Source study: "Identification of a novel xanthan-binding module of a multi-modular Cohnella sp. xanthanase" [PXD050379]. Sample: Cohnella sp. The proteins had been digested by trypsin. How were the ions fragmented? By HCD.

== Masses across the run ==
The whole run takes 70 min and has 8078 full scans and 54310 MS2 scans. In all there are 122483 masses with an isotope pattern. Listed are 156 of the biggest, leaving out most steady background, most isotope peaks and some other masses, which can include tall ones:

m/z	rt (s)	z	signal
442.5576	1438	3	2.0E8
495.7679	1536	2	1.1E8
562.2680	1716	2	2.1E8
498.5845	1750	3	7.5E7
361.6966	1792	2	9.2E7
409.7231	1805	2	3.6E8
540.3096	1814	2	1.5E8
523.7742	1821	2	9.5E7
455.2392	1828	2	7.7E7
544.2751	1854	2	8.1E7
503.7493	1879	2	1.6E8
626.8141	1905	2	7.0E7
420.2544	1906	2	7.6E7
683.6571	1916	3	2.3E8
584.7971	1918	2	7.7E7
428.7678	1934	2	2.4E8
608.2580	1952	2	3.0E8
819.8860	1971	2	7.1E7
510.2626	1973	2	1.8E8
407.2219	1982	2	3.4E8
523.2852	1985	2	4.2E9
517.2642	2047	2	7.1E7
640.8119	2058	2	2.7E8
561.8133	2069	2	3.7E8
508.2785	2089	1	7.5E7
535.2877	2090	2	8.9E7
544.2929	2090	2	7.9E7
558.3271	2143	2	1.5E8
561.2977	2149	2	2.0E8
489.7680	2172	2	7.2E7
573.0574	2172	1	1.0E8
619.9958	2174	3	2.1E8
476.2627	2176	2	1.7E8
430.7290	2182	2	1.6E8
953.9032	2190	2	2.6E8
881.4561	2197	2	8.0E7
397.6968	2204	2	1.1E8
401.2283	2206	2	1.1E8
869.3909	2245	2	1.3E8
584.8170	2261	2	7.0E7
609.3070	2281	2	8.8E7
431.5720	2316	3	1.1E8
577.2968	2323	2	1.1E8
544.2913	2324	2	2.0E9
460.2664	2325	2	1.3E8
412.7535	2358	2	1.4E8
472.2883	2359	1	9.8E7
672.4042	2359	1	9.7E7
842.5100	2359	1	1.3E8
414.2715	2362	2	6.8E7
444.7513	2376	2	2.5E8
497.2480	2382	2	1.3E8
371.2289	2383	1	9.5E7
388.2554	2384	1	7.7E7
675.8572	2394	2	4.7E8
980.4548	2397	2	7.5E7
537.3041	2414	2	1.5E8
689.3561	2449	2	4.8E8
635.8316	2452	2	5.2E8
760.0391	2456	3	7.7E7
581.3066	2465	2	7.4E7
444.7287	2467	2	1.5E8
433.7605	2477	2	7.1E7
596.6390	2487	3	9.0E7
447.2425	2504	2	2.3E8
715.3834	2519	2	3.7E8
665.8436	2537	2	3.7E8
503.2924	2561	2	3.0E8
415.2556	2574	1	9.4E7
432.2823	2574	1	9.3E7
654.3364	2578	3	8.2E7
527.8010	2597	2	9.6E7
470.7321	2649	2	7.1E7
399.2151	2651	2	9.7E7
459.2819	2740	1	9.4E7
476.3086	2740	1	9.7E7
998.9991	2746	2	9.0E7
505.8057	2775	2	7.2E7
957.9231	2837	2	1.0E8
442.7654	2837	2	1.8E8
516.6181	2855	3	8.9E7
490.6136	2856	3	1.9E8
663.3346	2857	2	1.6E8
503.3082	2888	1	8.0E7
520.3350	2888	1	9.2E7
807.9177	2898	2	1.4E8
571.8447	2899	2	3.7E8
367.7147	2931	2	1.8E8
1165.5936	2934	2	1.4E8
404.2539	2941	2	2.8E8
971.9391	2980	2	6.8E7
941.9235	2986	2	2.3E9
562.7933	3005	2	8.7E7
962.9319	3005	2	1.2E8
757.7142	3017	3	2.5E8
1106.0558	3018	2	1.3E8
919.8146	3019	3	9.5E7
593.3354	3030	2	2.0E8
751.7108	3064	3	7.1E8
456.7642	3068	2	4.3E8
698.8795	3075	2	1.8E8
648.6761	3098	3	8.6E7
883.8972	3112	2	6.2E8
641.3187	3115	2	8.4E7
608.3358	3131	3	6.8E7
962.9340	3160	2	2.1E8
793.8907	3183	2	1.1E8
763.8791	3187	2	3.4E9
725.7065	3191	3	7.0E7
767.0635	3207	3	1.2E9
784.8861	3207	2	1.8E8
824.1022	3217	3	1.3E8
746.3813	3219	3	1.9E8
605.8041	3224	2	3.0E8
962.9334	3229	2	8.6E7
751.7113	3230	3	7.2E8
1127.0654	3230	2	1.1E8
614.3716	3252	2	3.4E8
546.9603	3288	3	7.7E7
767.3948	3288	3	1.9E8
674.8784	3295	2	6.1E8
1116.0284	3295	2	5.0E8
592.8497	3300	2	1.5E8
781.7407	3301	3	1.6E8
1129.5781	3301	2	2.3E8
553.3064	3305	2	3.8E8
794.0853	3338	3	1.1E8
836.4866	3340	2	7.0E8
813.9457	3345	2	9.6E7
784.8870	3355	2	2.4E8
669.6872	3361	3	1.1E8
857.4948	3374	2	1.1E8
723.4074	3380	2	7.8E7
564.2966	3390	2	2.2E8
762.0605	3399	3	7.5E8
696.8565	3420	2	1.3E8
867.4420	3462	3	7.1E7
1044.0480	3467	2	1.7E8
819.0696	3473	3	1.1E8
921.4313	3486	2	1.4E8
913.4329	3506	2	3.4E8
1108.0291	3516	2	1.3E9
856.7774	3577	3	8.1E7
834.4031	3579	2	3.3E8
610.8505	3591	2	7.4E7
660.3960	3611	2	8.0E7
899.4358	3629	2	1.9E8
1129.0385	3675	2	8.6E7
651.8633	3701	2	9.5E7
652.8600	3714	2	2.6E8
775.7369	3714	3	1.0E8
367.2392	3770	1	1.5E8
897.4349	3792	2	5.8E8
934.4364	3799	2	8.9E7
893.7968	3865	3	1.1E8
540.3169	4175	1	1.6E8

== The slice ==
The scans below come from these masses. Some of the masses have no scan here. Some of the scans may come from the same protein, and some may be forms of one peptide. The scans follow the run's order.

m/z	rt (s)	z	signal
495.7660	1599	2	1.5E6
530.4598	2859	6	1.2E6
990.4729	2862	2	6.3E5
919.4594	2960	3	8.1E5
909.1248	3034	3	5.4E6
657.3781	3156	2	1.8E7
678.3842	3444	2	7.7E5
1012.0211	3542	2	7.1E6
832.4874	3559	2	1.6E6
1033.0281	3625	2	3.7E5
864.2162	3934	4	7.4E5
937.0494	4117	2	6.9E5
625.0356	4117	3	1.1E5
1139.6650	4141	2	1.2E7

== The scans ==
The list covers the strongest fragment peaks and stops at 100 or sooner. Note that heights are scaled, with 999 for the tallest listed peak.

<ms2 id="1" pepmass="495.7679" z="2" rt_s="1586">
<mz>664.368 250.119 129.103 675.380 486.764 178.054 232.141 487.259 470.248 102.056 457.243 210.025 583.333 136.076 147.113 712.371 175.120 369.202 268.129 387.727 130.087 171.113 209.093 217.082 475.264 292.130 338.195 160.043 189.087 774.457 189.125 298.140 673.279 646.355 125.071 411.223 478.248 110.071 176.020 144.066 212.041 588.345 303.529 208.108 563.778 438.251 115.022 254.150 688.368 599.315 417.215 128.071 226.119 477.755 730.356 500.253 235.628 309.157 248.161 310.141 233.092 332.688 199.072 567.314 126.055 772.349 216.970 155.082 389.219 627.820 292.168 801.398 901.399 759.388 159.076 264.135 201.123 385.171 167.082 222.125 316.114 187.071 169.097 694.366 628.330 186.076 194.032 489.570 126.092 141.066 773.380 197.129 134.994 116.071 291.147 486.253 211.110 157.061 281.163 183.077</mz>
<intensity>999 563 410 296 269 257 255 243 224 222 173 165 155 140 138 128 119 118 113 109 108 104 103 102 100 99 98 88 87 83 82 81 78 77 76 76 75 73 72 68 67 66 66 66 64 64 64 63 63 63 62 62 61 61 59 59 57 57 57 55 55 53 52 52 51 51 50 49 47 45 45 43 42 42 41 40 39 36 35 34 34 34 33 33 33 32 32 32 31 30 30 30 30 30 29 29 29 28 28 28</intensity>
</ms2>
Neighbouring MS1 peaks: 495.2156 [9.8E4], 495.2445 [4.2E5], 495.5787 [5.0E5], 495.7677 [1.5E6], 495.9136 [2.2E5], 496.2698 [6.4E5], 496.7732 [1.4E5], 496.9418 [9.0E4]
Candidate: DTVSLKDGR (firm)
From: NAD(P)/FAD-dependent oxidoreductase (KB449_34315, A0ABT6TT95, Cohnella hashimotonis)
Peak assignments: 175.12 [y1] | 189.09 [a2] | 199.07 [b2-H2O] | 217.08 [b2] | 232.14 [y2] | 298.14 [b3-H2O] | 338.20 [y6^2+] | 385.17 [b4-H2O] | 387.73 [y7^2+] | 438.25 [y8^2+] | 475.26 [y4] | 486.76 [prec-H2O^2+] | 588.35 [y5] | 675.38 [y6] | 759.39 [b7]

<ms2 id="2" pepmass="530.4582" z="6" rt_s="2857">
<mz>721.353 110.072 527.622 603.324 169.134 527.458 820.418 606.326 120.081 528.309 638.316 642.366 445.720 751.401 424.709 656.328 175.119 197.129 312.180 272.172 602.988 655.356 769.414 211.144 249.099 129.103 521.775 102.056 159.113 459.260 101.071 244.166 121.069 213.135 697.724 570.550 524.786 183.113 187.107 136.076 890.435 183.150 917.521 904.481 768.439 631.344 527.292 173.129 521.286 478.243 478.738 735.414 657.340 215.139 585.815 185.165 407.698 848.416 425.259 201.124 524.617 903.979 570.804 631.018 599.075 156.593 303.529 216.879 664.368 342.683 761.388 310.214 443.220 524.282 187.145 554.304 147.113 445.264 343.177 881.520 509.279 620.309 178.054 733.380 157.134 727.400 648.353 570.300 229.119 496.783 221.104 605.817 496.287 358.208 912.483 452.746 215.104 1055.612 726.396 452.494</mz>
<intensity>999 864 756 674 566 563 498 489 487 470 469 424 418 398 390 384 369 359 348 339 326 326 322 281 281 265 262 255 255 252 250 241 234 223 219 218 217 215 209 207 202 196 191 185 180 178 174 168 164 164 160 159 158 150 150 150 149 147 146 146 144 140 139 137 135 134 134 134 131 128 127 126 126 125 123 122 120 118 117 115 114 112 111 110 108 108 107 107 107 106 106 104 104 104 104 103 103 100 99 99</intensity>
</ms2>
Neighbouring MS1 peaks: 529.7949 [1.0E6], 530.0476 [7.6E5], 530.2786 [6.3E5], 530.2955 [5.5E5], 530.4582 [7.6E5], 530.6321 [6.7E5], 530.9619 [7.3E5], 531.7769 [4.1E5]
Candidate: QHLSVHEAAITVINRYPTHQIITELHR selected as M+1 (tentative) / QHLSVHEAAITVIN[+0.9840]RYPTHQIITELHR (speculative) / QHLSVHEAAITVINRYPTHQ[+0.9840]IITELHR (speculative)
From: NAD(P)/FAD-dependent oxidoreductase (KB449_34315, A0ABT6TT95, Cohnella hashimotonis), if the peptide is right
Peak assignments for the first candidate: 101.07 [a1] | 102.06 [Imm-E] | 110.07 [Imm-H] | 136.08 [Imm-Y] | 156.59 [y2^2+] | 175.12 [y1] | 213.14 [y3^2+] | 249.10 [b2-NH3] | 312.18 [y2] | 342.68 [b6-H2O^2+] | 343.18 [b6-NH3^2+] | 407.70 [b7-NH3^2+] | 425.26 [y3] | 443.22 [b8-NH3^2+] | 478.24 [b9-H2O^2+] | 478.74 [b9-NH3^2+] | 496.29 [y8-H2O^2+] | 496.78 [y8-NH3^2+] | 527.29 [prec-H2O^6+] | 527.46 [prec-NH3^6+] | 527.62 [prec-NH3^6+ iso1] | 554.30 [y4] | 631.02 [y15^3+] | 638.32 [y5-NH3] | 655.36 [y5] | 664.37 [y11-NH3^2+] | 697.72 [y17^3+] | 735.41 [y18^3+] | 751.40 [y6-NH3] | 768.44 [y6] | 881.52 [y7] | 904.48 [y23^3+]

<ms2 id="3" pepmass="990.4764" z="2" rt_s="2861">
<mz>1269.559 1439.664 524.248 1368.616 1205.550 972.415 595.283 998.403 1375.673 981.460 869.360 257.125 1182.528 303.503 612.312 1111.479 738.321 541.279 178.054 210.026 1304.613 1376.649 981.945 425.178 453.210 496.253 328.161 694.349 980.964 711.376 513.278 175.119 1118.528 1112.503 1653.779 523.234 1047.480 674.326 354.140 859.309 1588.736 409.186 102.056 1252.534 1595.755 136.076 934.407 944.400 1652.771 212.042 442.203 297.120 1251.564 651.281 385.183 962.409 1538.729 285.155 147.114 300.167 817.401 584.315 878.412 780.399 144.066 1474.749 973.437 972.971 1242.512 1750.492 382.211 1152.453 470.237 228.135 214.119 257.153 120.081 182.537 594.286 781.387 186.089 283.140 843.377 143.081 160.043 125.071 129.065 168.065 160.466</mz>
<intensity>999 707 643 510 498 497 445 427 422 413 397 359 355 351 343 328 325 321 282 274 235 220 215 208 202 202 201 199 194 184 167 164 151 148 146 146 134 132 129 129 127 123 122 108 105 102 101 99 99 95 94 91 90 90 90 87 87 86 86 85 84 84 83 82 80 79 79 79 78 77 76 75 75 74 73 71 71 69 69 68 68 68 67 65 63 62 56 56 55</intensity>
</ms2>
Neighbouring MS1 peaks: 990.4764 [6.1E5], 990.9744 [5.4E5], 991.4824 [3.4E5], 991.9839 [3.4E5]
Candidate: AANAGGVAVSSLEMSQNSMR (firm)
From: Glutamate dehydrogenase (DFP98_12724, A0A3D9IMD8, Cohnella phaseoli)
Peak assignments: 102.06 [Imm-E] | 125.07 [b2-H2O] | 129.07 [internal AG] | 143.08 [b2] | 175.12 [y1] | 186.09 [internal AN] | 214.12 [internal GGV] | 228.14 [internal GVA] | 257.13 [b3] | 285.16 [internal AGGV] | 300.17 [a4] | 328.16 [b4] | 385.18 [b5] | 425.18 [b6-NH3] | 442.20 [b6] | 513.28 [a7] | 524.25 [b7-NH3] | 541.28 [b7] | 584.32 [a8] | 595.28 [b8-NH3] | 612.31 [b8] | 694.35 [b9-NH3] | 711.38 [b9] | 780.40 [b10-H2O] | 781.39 [b10-NH3] | 981.46 [prec-H2O^2+] | 981.95 [prec-NH3^2+] | 1182.53 [y10] | 1252.53 [y11-NH3] | 1269.56 [y11] | 1368.62 [y12] | 1439.66 [y13] | 1538.73 [y14] | 1595.76 [y15] | 1652.77 [y16] | 1653.78 [y16 iso1]

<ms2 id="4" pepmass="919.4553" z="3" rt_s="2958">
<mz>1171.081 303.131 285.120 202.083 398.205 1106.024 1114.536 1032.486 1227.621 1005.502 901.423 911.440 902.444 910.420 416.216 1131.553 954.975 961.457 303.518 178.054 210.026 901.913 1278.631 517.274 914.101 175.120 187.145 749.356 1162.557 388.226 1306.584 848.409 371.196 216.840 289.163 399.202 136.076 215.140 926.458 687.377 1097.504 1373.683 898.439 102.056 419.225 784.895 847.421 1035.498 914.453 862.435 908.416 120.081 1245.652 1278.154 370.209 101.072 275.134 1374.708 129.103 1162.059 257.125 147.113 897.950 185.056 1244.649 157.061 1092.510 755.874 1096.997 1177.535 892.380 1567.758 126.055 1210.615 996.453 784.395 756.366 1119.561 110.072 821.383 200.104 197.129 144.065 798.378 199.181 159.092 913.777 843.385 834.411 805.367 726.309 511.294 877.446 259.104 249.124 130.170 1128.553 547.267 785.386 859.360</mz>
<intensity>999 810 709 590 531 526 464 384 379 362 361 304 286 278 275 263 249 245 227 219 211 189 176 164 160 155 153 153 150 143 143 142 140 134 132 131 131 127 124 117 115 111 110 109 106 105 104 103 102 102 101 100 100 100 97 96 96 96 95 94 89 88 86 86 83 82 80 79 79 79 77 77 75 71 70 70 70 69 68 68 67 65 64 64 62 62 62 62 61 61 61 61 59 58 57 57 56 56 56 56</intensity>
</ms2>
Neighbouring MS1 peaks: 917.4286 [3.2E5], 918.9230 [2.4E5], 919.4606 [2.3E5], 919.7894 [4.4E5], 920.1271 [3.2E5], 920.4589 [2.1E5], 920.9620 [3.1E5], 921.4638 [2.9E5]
Candidate: SNTIIW[+31.9898]TGGVQGHEIVANC[+57.0215]GIEVNR (good)
From: NAD(P)/FAD-dependent oxidoreductase (KB449_34315, A0ABT6TT95, Cohnella hashimotonis)
Peak assignments: 101.07 [Imm-Q] | 102.06 [Imm-E] | 110.07 [Imm-H] | 159.09 [Imm-W] | 175.12 [y1] | 185.06 [b2-NH3] | 187.15 [internal TI-CO] | 197.13 [internal TI-H2O] | 202.08 [b2] | 215.14 [internal TI] | 275.13 [a3] | 285.12 [b3-H2O] | 289.16 [y2] | 303.13 [b3] | 388.23 [y3] | 398.21 [b4-H2O] | 416.22 [b4] | 511.29 [b5-H2O] | 517.27 [y4] | 687.38 [y6] | 755.87 [y13^2+] | 784.40 [y14^2+] | 784.90 [y14^2+ iso1] | 847.42 [y7] | 848.41 [b7] | 897.95 [y16^2+] | 898.44 [b17^2+] | 913.78 [prec-NH3^3+] | 926.46 [y17^2+] | 954.98 [y18^2+] | 961.46 [y8] | 1005.50 [y19^2+] | 1032.49 [y9] | 1035.50 [b19^2+] | 1106.02 [y20-NH3^2+] | 1114.54 [y20^2+] | 1131.55 [y10] | 1162.06 [y21-H2O^2+] | 1162.56 [y21-NH3^2+] | 1171.08 [y21^2+] | 1227.62 [y22^2+] | 1244.65 [y11] | 1245.65 [y11 iso1] | 1278.15 [y23^2+] | 1373.68 [y12] | 1567.76 [y14]

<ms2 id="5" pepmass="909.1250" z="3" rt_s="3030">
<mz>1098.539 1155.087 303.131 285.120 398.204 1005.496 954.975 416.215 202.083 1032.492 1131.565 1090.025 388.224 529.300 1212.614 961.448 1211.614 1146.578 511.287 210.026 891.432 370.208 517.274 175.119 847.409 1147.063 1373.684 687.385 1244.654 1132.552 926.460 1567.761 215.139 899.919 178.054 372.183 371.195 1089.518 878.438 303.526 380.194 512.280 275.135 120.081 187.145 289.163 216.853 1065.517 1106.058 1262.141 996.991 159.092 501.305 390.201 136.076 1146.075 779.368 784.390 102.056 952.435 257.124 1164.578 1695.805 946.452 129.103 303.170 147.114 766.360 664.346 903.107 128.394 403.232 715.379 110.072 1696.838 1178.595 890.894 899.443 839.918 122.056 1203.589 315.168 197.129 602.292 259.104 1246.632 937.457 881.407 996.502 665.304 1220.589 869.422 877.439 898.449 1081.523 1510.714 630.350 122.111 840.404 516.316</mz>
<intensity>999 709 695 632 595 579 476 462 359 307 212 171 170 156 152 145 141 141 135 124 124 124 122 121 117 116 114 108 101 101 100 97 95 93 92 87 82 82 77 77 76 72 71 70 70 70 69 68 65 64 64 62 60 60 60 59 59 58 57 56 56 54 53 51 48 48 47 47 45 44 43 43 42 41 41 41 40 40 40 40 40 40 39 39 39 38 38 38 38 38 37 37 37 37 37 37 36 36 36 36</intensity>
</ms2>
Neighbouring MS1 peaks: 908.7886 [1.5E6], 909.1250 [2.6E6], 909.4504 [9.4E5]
Candidate: SNTIIWTGGVQGHEIVANC[+57.0215]GIEVNR selected as M+1 (firm)
From: NAD(P)/FAD-dependent oxidoreductase (KB449_34315, A0ABT6TT95, Cohnella hashimotonis)
Peak assignments: 102.06 [Imm-E] | 110.07 [Imm-H] | 159.09 [Imm-W] | 175.12 [y1] | 187.15 [internal TI-CO] | 197.13 [internal TI-H2O] | 202.08 [b2] | 215.14 [internal TI] | 275.14 [a3] | 285.12 [b3-H2O] | 289.16 [y2] | 303.13 [b3] | 315.17 [internal TGGV] | 380.19 [internal HEI] | 388.22 [y3] | 398.20 [b4-H2O] | 416.22 [b4] | 501.31 [a5] | 511.29 [b5-H2O] | 512.28 [b5-NH3] | 517.27 [y4] | 529.30 [b5] | 630.35 [y5] | 687.39 [y6] | 715.38 [b6] | 784.39 [y14^2+] | 847.41 [y7] | 903.11 [prec-NH3^3+] | 926.46 [y17^2+] | 946.45 [y18-NH3^2+] | 954.98 [y18^2+] | 961.45 [y8] | 996.50 [y19-H2O^2+] | 996.99 [y19-NH3^2+] | 1005.50 [y19^2+] | 1032.49 [y9] | 1089.52 [y20-H2O^2+] | 1090.03 [y20-NH3^2+] | 1098.54 [y20^2+] | 1131.57 [y10] | 1146.08 [y21-H2O^2+] | 1146.58 [y21-NH3^2+] | 1155.09 [y21^2+] | 1211.61 [y22^2+] | 1244.65 [y11] | 1262.14 [y23^2+] | 1373.68 [y12] | 1567.76 [y14] | 1695.81 [y15]

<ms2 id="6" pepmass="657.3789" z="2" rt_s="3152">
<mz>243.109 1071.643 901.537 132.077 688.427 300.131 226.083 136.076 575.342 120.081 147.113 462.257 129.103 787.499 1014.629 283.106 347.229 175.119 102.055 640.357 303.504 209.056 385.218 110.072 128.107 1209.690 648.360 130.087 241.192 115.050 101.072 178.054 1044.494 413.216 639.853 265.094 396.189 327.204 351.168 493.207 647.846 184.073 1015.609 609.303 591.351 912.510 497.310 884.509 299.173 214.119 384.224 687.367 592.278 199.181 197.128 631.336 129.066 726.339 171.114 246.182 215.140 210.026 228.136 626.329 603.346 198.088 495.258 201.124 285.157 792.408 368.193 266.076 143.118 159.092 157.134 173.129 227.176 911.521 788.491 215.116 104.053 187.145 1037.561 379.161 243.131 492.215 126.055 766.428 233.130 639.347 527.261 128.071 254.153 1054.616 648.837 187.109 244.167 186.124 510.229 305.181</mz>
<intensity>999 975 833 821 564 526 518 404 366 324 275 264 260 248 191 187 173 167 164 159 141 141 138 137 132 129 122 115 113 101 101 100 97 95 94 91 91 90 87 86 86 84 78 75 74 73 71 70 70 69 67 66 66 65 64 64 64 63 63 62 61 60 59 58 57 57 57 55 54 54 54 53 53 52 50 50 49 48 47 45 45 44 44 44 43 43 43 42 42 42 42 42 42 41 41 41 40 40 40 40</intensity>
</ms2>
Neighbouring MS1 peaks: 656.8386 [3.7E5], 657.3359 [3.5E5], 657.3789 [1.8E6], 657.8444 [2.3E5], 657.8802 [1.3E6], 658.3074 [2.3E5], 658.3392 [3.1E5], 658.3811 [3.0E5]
Candidate: NQGINVIIDTVK (firm)
From: NAD(P)/FAD-dependent oxidoreductase (KB449_34315, A0ABT6TT95, Cohnella hashimotonis)
Peak assignments: 101.07 [Imm-Q] | 129.10 [y1-H2O] | 130.09 [y1-NH3] | 143.12 [internal GI-CO] | 147.11 [y1] | 171.11 [internal GI] | 173.13 [internal TV-CO] | 186.12 [internal NV-CO] | 199.18 [internal II-CO] | 201.12 [internal TV] | 214.12 [internal NV] | 215.12 [a2] | 226.08 [b2-NH3] | 227.18 [internal II] | 228.14 [internal IN] | 243.11 [b2] | 246.18 [y2] | 283.11 [b3-NH3] | 285.16 [internal GIN] | 299.17 [internal QGI] | 300.13 [b3] | 327.20 [internal INV] | 347.23 [y3] | 384.22 [internal GINV] | 385.22 [a4] | 396.19 [b4-NH3] | 413.22 [b4] | 462.26 [y4] | 510.23 [b5-NH3] | 527.26 [b5] | 575.34 [y5] | 591.35 [y11-H2O^2+] | 609.30 [b6-NH3] | 626.33 [b6] | 688.43 [y6] | 787.50 [y7] | 884.51 [y8-NH3] | 901.54 [y8] | 1014.63 [y9] | 1054.62 [y10-NH3] | 1071.64 [y10]

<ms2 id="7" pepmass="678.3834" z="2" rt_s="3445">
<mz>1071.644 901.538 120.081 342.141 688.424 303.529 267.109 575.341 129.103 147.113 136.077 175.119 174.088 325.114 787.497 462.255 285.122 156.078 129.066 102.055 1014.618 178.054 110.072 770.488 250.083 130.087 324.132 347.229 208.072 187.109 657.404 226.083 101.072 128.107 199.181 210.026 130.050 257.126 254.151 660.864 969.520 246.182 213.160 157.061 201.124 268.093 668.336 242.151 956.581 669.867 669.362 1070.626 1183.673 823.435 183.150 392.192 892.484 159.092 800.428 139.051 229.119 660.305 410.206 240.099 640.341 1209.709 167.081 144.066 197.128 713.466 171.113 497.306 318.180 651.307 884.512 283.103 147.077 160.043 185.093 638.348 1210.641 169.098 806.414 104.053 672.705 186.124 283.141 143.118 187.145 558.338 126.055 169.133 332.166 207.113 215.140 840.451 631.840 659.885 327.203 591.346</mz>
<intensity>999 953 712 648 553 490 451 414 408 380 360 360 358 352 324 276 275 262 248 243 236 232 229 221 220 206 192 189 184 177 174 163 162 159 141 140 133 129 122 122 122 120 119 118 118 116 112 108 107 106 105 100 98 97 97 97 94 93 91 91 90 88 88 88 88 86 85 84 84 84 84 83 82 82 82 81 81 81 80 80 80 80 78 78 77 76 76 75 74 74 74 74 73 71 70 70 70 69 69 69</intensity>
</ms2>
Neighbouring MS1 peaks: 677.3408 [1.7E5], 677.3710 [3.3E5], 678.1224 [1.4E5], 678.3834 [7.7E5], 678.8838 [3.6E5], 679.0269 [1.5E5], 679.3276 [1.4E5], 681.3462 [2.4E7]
Relative to scan 6, the neutral mass is about 42.01 Da heavier. Shared peaks include that scan's y3, y4, y5, y6, y7, y8, y9 and y10. Moved by the same mass: that scan's b2 to 285.12, b3 to 342.14, b6 to 668.34.
Candidate: [+42.0106]-NQGINVIIDTVK (fair)
From: NAD(P)/FAD-dependent oxidoreductase (KB449_34315, A0ABT6TT95, Cohnella hashimotonis), if the peptide is right
Peak assignments: 101.07 [Imm-Q] | 129.07 [a1] | 129.10 [y1-H2O] | 130.09 [y1-NH3] | 143.12 [internal GI-CO] | 147.11 [y1] | 157.06 [b1] | 171.11 [internal GI] | 201.12 [internal TV] | 213.16 [internal VI] | 229.12 [internal ID] | 246.18 [y2] | 257.13 [a2] | 267.11 [b2-H2O] | 268.09 [b2-NH3] | 285.12 [b2] | 324.13 [b3-H2O] | 325.11 [b3-NH3] | 327.20 [internal INV] | 342.14 [b3] | 347.23 [y3] | 462.26 [y4] | 575.34 [y5] | 591.35 [y11-H2O^2+] | 640.34 [a6] | 651.31 [b6-NH3] | 668.34 [b6] | 669.87 [prec-NH3^2+] | 688.42 [y6] | 787.50 [y7] | 884.51 [y8-NH3] | 901.54 [y8] | 1014.62 [y9] | 1071.64 [y10]

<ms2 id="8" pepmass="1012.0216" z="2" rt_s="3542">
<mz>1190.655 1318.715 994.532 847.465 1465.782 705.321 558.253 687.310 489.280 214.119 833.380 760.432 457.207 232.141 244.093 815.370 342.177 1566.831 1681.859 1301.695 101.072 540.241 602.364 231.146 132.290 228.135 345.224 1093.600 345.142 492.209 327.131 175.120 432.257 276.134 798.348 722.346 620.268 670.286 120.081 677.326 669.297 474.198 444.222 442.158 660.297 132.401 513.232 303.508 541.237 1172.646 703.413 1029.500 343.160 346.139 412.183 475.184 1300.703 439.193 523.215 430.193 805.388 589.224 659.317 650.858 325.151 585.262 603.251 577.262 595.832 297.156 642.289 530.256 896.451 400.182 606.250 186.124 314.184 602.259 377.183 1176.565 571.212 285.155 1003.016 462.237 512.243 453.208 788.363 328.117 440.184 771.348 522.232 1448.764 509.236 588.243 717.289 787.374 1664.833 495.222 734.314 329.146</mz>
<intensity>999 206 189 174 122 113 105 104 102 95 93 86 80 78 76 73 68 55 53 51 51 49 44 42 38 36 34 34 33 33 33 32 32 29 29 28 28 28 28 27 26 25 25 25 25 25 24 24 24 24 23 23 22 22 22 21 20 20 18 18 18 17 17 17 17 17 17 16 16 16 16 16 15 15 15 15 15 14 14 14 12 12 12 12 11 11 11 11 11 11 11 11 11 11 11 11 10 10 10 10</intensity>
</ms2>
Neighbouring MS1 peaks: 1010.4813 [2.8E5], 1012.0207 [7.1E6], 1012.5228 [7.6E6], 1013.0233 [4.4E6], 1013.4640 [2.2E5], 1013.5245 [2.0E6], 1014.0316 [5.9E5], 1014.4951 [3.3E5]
Candidate: GGVQDTFQPVFSGTLGSLGR (firm)
From: NAD(P)/FAD-dependent oxidoreductase (KB449_34315, A0ABT6TT95, Cohnella hashimotonis)
Peak assignments: 101.07 [Imm-Q] | 120.08 [Imm-F] | 175.12 [y1] | 186.12 [a3] | 214.12 [b3] | 228.14 [internal VQ] | 232.14 [y2] | 244.09 [internal QD] | 276.13 [internal FQ] | 285.16 [internal GVQ] | 314.18 [a4] | 325.15 [b4-NH3] | 327.13 [internal QDT-H2O] | 342.18 [b4] | 343.16 [internal VQD] | 345.14 [internal QDT] | 345.22 [y3] | 377.18 [internal TFQ] | 400.18 [internal GVQD] | 432.26 [y4] | 439.19 [b5-H2O] | 457.21 [b5] | 489.28 [y5] | 492.21 [internal QDTF] | 530.26 [a6] | 540.24 [b6-H2O] | 558.25 [b6] | 595.83 [y12^2+] | 602.36 [y6] | 650.86 [y13-H2O^2+] | 677.33 [a7] | 687.31 [b7-H2O] | 703.41 [y7] | 705.32 [b7] | 760.43 [y8] | 805.39 [a8] | 815.37 [b8-H2O] | 833.38 [b8] | 847.47 [y9] | 896.45 [y17-H2O^2+] | 994.53 [y10] | 1003.02 [prec-H2O^2+] | 1029.50 [b10] | 1093.60 [y11] | 1172.65 [y12-H2O] | 1176.57 [b11] | 1190.66 [y12] | 1300.70 [y13-H2O] | 1301.70 [y13-NH3] | 1318.72 [y13] | 1448.76 [y14-NH3] | 1465.78 [y14] | 1566.83 [y15] | 1664.83 [y16-NH3] | 1681.86 [y16]

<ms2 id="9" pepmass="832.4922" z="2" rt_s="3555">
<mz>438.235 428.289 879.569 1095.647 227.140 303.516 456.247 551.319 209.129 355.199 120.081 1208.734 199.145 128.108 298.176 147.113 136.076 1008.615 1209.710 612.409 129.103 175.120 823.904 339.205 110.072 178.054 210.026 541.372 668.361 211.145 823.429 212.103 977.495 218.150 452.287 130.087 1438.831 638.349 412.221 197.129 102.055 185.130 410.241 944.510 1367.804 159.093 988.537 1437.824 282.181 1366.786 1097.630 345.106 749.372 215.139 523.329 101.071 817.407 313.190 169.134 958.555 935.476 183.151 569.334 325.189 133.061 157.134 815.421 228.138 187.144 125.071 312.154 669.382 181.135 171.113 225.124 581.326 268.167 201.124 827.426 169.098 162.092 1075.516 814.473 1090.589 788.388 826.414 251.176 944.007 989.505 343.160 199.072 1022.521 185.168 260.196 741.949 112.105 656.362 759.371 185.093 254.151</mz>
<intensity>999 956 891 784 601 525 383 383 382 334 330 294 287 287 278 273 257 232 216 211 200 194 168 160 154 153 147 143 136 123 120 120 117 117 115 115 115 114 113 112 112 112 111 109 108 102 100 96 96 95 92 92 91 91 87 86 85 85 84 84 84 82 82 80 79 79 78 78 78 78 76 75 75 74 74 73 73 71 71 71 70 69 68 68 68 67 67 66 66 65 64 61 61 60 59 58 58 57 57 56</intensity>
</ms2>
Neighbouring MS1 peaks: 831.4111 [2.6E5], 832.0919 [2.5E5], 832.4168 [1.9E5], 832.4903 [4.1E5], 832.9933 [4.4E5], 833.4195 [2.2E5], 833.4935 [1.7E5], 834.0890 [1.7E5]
Candidate: [+42.0106]-LAAGTISEPAVALPLAK (good)
From: NAD(P)/FAD-dependent oxidoreductase (KB449_34315, A0ABT6TT95, Cohnella hashimotonis)
Peak assignments: 102.06 [Imm-E] | 128.11 [a1] | 129.10 [y1-H2O] | 130.09 [y1-NH3] | 147.11 [y1] | 157.13 [internal AL-CO] | 169.10 [internal PA] | 171.11 [internal AV] | 183.15 [internal LP-CO] | 185.13 [internal AL] | 187.14 [internal TI-CO] | 197.13 [internal TI-H2O] | 199.15 [a2] | 201.12 [y2-NH3] | 209.13 [b2-H2O] | 211.15 [internal LP] | 215.14 [internal TI] | 218.15 [y2] | 227.14 [b2] | 268.17 [internal PAV] | 282.18 [internal ALP] | 298.18 [b3] | 339.21 [internal PAVA] | 355.20 [b4] | 428.29 [y4] | 438.24 [b5-H2O] | 452.29 [internal PAVAL] | 456.25 [b5] | 541.37 [y5] | 551.32 [b6-H2O] | 569.33 [b6] | 612.41 [y6] | 638.35 [b7-H2O] | 656.36 [b7] | 879.57 [y9] | 935.48 [b10-H2O] | 1008.62 [y10] | 1095.65 [y11] | 1208.73 [y12] | 1366.79 [y14] | 1437.82 [y15] | 1438.83 [y15 iso1]

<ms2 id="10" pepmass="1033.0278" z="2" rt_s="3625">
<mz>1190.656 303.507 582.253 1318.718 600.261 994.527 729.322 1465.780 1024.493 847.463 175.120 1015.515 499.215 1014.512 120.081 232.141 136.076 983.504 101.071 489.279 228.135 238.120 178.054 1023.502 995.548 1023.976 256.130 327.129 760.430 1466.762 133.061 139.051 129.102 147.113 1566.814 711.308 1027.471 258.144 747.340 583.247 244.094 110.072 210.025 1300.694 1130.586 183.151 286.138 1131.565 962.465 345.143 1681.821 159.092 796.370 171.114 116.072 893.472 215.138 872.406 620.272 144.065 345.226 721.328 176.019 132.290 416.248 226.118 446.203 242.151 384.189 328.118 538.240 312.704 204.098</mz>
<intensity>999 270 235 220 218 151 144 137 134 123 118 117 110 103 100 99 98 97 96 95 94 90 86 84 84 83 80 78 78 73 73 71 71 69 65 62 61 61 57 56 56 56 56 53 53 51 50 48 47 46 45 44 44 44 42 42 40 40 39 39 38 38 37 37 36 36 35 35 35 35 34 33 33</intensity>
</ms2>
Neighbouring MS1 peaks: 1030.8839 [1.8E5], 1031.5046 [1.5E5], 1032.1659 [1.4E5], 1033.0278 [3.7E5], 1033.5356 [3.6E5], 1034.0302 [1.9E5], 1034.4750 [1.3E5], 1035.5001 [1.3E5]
Relative to scan 8, the neutral mass is about 42.01 Da heavier. The peaks in common include scan 8's y5, y8, y9, y10, y12, y13, y14 and y15. Shifted by that mass: scan 8's b3 to 256.13, b4 to 384.19, b5 to 499.22, b6 to 600.26, b7 to 747.34.
Candidate: [+42.0106]-GGVQDTFQPVFSGTLGSLGR (fair)
From: NAD(P)/FAD-dependent oxidoreductase (KB449_34315, A0ABT6TT95, Cohnella hashimotonis), if the peptide is right
Peak assignments: 101.07 [Imm-Q] | 120.08 [Imm-F] | 139.05 [b2-H2O] | 171.11 [internal LG] | 175.12 [y1] | 215.14 [internal TL] | 226.12 [internal QP] | 228.14 [a3] | 232.14 [y2] | 238.12 [b3-H2O] | 244.09 [internal QD] | 256.13 [b3] | 258.14 [internal LGS] | 327.13 [internal QDT-H2O] | 345.14 [internal QDT] | 345.23 [y3] | 384.19 [b4] | 489.28 [y5] | 499.22 [b5] | 582.25 [b6-H2O] | 600.26 [b6] | 729.32 [b7-H2O] | 747.34 [b7] | 760.43 [y8] | 847.46 [y9] | 983.50 [y19^2+] | 994.53 [y10] | 1190.66 [y12] | 1300.69 [y13-H2O] | 1318.72 [y13] | 1465.78 [y14] | 1566.81 [y15]

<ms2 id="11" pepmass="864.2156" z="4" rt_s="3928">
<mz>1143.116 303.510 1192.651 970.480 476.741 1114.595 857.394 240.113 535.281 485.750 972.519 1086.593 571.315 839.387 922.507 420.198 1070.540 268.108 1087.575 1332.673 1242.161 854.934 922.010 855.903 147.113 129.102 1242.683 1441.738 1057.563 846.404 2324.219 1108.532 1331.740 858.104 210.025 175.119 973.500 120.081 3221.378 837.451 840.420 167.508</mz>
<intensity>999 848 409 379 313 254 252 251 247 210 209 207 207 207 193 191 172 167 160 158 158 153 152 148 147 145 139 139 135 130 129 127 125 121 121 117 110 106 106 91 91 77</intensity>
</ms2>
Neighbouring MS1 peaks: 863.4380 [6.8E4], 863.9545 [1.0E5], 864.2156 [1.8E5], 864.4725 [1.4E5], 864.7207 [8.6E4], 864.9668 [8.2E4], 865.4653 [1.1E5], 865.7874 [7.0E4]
Candidate: ASKDPADATIVVGGGGLTGIELVGEFADKLPEVAR selected as M+1 (good)
From: NAD(P)/FAD-dependent oxidoreductase (KB449_34315, A0ABT6TT95, Cohnella hashimotonis)
Peak assignments: 120.08 [Imm-F] | 175.12 [y1] | 420.20 [b9-H2O^2+] | 476.74 [b10-H2O^2+] | 485.75 [b10^2+] | 535.28 [b11^2+] | 571.32 [y5] | 839.39 [b9-H2O] | 857.39 [b9] | 922.01 [y17^2+] | 922.51 [y17^2+ iso1] | 970.48 [b10] | 972.52 [y18^2+] | 1057.56 [y20^2+] | 1114.60 [y22^2+] | 1143.12 [y23^2+] | 1192.65 [y24^2+] | 1242.16 [y25^2+] | 1441.74 [b30^2+]

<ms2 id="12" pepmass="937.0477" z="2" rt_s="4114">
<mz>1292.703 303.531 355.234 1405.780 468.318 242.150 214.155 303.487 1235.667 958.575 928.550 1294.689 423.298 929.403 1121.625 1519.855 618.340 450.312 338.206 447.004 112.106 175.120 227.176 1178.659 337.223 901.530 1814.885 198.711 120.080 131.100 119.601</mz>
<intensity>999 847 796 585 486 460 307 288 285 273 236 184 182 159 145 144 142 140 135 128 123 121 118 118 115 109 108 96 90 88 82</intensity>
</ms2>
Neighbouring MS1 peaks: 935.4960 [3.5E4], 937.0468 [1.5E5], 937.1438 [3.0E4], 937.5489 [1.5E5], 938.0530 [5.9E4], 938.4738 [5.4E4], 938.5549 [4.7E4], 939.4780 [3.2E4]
Candidate: QILILGGGYGGLLSALTAR (firm)
From: NAD(P)/FAD-dependent oxidoreductase (KB449_34315, A0ABT6TT95, Cohnella hashimotonis)
Peak assignments: 175.12 [y1] | 214.16 [a2] | 227.18 [internal IL] | 242.15 [b2] | 337.22 [b3-H2O] | 338.21 [b3-NH3] | 355.23 [b3] | 450.31 [b4-H2O] | 468.32 [b4] | 618.34 [y13^2+] | 901.53 [y9] | 928.55 [prec-NH3^2+] | 958.58 [y10] | 1121.63 [y11] | 1178.66 [y12] | 1235.67 [y13] | 1292.70 [y14] | 1405.78 [y15]

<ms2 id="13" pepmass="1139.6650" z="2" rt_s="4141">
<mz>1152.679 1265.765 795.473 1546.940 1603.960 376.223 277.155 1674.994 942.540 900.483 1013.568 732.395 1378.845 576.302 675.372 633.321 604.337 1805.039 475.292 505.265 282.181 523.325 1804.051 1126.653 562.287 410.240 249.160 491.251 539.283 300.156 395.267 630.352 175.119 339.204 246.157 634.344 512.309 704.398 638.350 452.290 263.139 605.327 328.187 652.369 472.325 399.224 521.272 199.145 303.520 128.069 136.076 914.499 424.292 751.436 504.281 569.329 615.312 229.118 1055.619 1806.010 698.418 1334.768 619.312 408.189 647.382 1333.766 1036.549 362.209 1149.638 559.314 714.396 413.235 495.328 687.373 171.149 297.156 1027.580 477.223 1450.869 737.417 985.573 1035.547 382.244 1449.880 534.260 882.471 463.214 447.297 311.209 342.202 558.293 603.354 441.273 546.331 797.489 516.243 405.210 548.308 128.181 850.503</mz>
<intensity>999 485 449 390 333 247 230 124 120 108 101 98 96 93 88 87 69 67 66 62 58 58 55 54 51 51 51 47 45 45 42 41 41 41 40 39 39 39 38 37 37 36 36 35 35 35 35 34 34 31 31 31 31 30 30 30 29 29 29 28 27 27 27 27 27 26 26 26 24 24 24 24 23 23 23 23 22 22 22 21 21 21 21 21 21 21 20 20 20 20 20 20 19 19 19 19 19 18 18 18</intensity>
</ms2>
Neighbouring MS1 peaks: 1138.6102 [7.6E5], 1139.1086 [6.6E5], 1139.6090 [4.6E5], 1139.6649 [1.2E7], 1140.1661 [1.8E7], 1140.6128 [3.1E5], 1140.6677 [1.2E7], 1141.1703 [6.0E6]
Candidate: LYVVEAGPAILPIFPPELIAR (firm)
From: NAD(P)/FAD-dependent oxidoreductase (KB449_34315, A0ABT6TT95, Cohnella hashimotonis)
Peak assignments: 136.08 [Imm-Y] | 171.15 [internal VV-CO] | 175.12 [y1] | 199.15 [internal VV] | 229.12 [internal VE] | 246.16 [y2] | 249.16 [a2] | 263.14 [internal YV] | 277.16 [b2] | 282.18 [internal PAI] | 297.16 [internal AGPA] | 300.16 [internal VEA] | 328.19 [internal VVE] | 339.20 [internal GPAI] | 362.21 [internal YVV] | 376.22 [b3] | 395.27 [internal PAIL] | 399.22 [internal VVEA] | 447.30 [a4] | 472.33 [y4] | 475.29 [b4] | 491.25 [internal YVVE] | 604.34 [b5] | 675.37 [b6] | 698.42 [y6] | 704.40 [a7] | 732.40 [b7] | 795.47 [y7] | 882.47 [b9-H2O] | 900.48 [b9] | 942.54 [y8] | 985.57 [a10] | 1013.57 [b10] | 1055.62 [y9] | 1126.65 [b11] | 1152.68 [y10] | 1265.77 [y11] | 1378.85 [y12] | 1449.88 [y13] | 1546.94 [y14] | 1603.96 [y15] | 1674.99 [y16] | 1804.05 [y17] | 1805.04 [y17 iso1]

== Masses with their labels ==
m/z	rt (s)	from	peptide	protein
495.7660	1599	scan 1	DTVSLKDGR	NAD(P)/FAD-dependent oxidoreductase (A0ABT6TT95)
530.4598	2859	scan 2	QHLSVHEAAITVINRYPTHQIITELHR selected as M+1 (only a guess)	NAD(P)/FAD-dependent oxidoreductase (A0ABT6TT95), if the peptide is right
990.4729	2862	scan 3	AANAGGVAVSSLEMSQNSMR	Glutamate dehydrogenase (A0A3D9IMD8)
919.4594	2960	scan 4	SNTIIW[+31.9898]TGGVQGHEIVANC[+57.0215]GIEVNR	NAD(P)/FAD-dependent oxidoreductase (A0ABT6TT95)
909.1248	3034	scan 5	SNTIIWTGGVQGHEIVANC[+57.0215]GIEVNR selected as M+1	NAD(P)/FAD-dependent oxidoreductase (A0ABT6TT95)
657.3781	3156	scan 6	NQGINVIIDTVK	NAD(P)/FAD-dependent oxidoreductase (A0ABT6TT95)
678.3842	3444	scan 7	[+42.0106]-NQGINVIIDTVK (uncertain)	NAD(P)/FAD-dependent oxidoreductase (A0ABT6TT95), if the peptide is right
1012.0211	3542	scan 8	GGVQDTFQPVFSGTLGSLGR	NAD(P)/FAD-dependent oxidoreductase (A0ABT6TT95)
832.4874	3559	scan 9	[+42.0106]-LAAGTISEPAVALPLAK	NAD(P)/FAD-dependent oxidoreductase (A0ABT6TT95)
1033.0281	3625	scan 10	[+42.0106]-GGVQDTFQPVFSGTLGSLGR (uncertain)	NAD(P)/FAD-dependent oxidoreductase (A0ABT6TT95), if the peptide is right
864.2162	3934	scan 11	ASKDPADATIVVGGGGLTGIELVGEFADKLPEVAR selected as M+1	NAD(P)/FAD-dependent oxidoreductase (A0ABT6TT95)
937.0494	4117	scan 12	QILILGGGYGGLLSALTAR	NAD(P)/FAD-dependent oxidoreductase (A0ABT6TT95)
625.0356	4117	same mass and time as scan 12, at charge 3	QILILGGGYGGLLSALTAR	NAD(P)/FAD-dependent oxidoreductase (A0ABT6TT95)
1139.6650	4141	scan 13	LYVVEAGPAILPIFPPELIAR	NAD(P)/FAD-dependent oxidoreductase (A0ABT6TT95)

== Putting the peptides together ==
- Scans 1, 4, 5, 6, 8, 9, 11, 12 and 13: 8 peptides of NAD(P)/FAD-dependent oxidoreductase (KB449_34315, A0ABT6TT95, Cohnella hashimotonis). These scans cover residues 4-22, 50-66, 70-81, 148-182, 193-213, 237-245, 249-273 and 332-351 of its 393 residues. Scans 2, 7 and 10 may belong here too.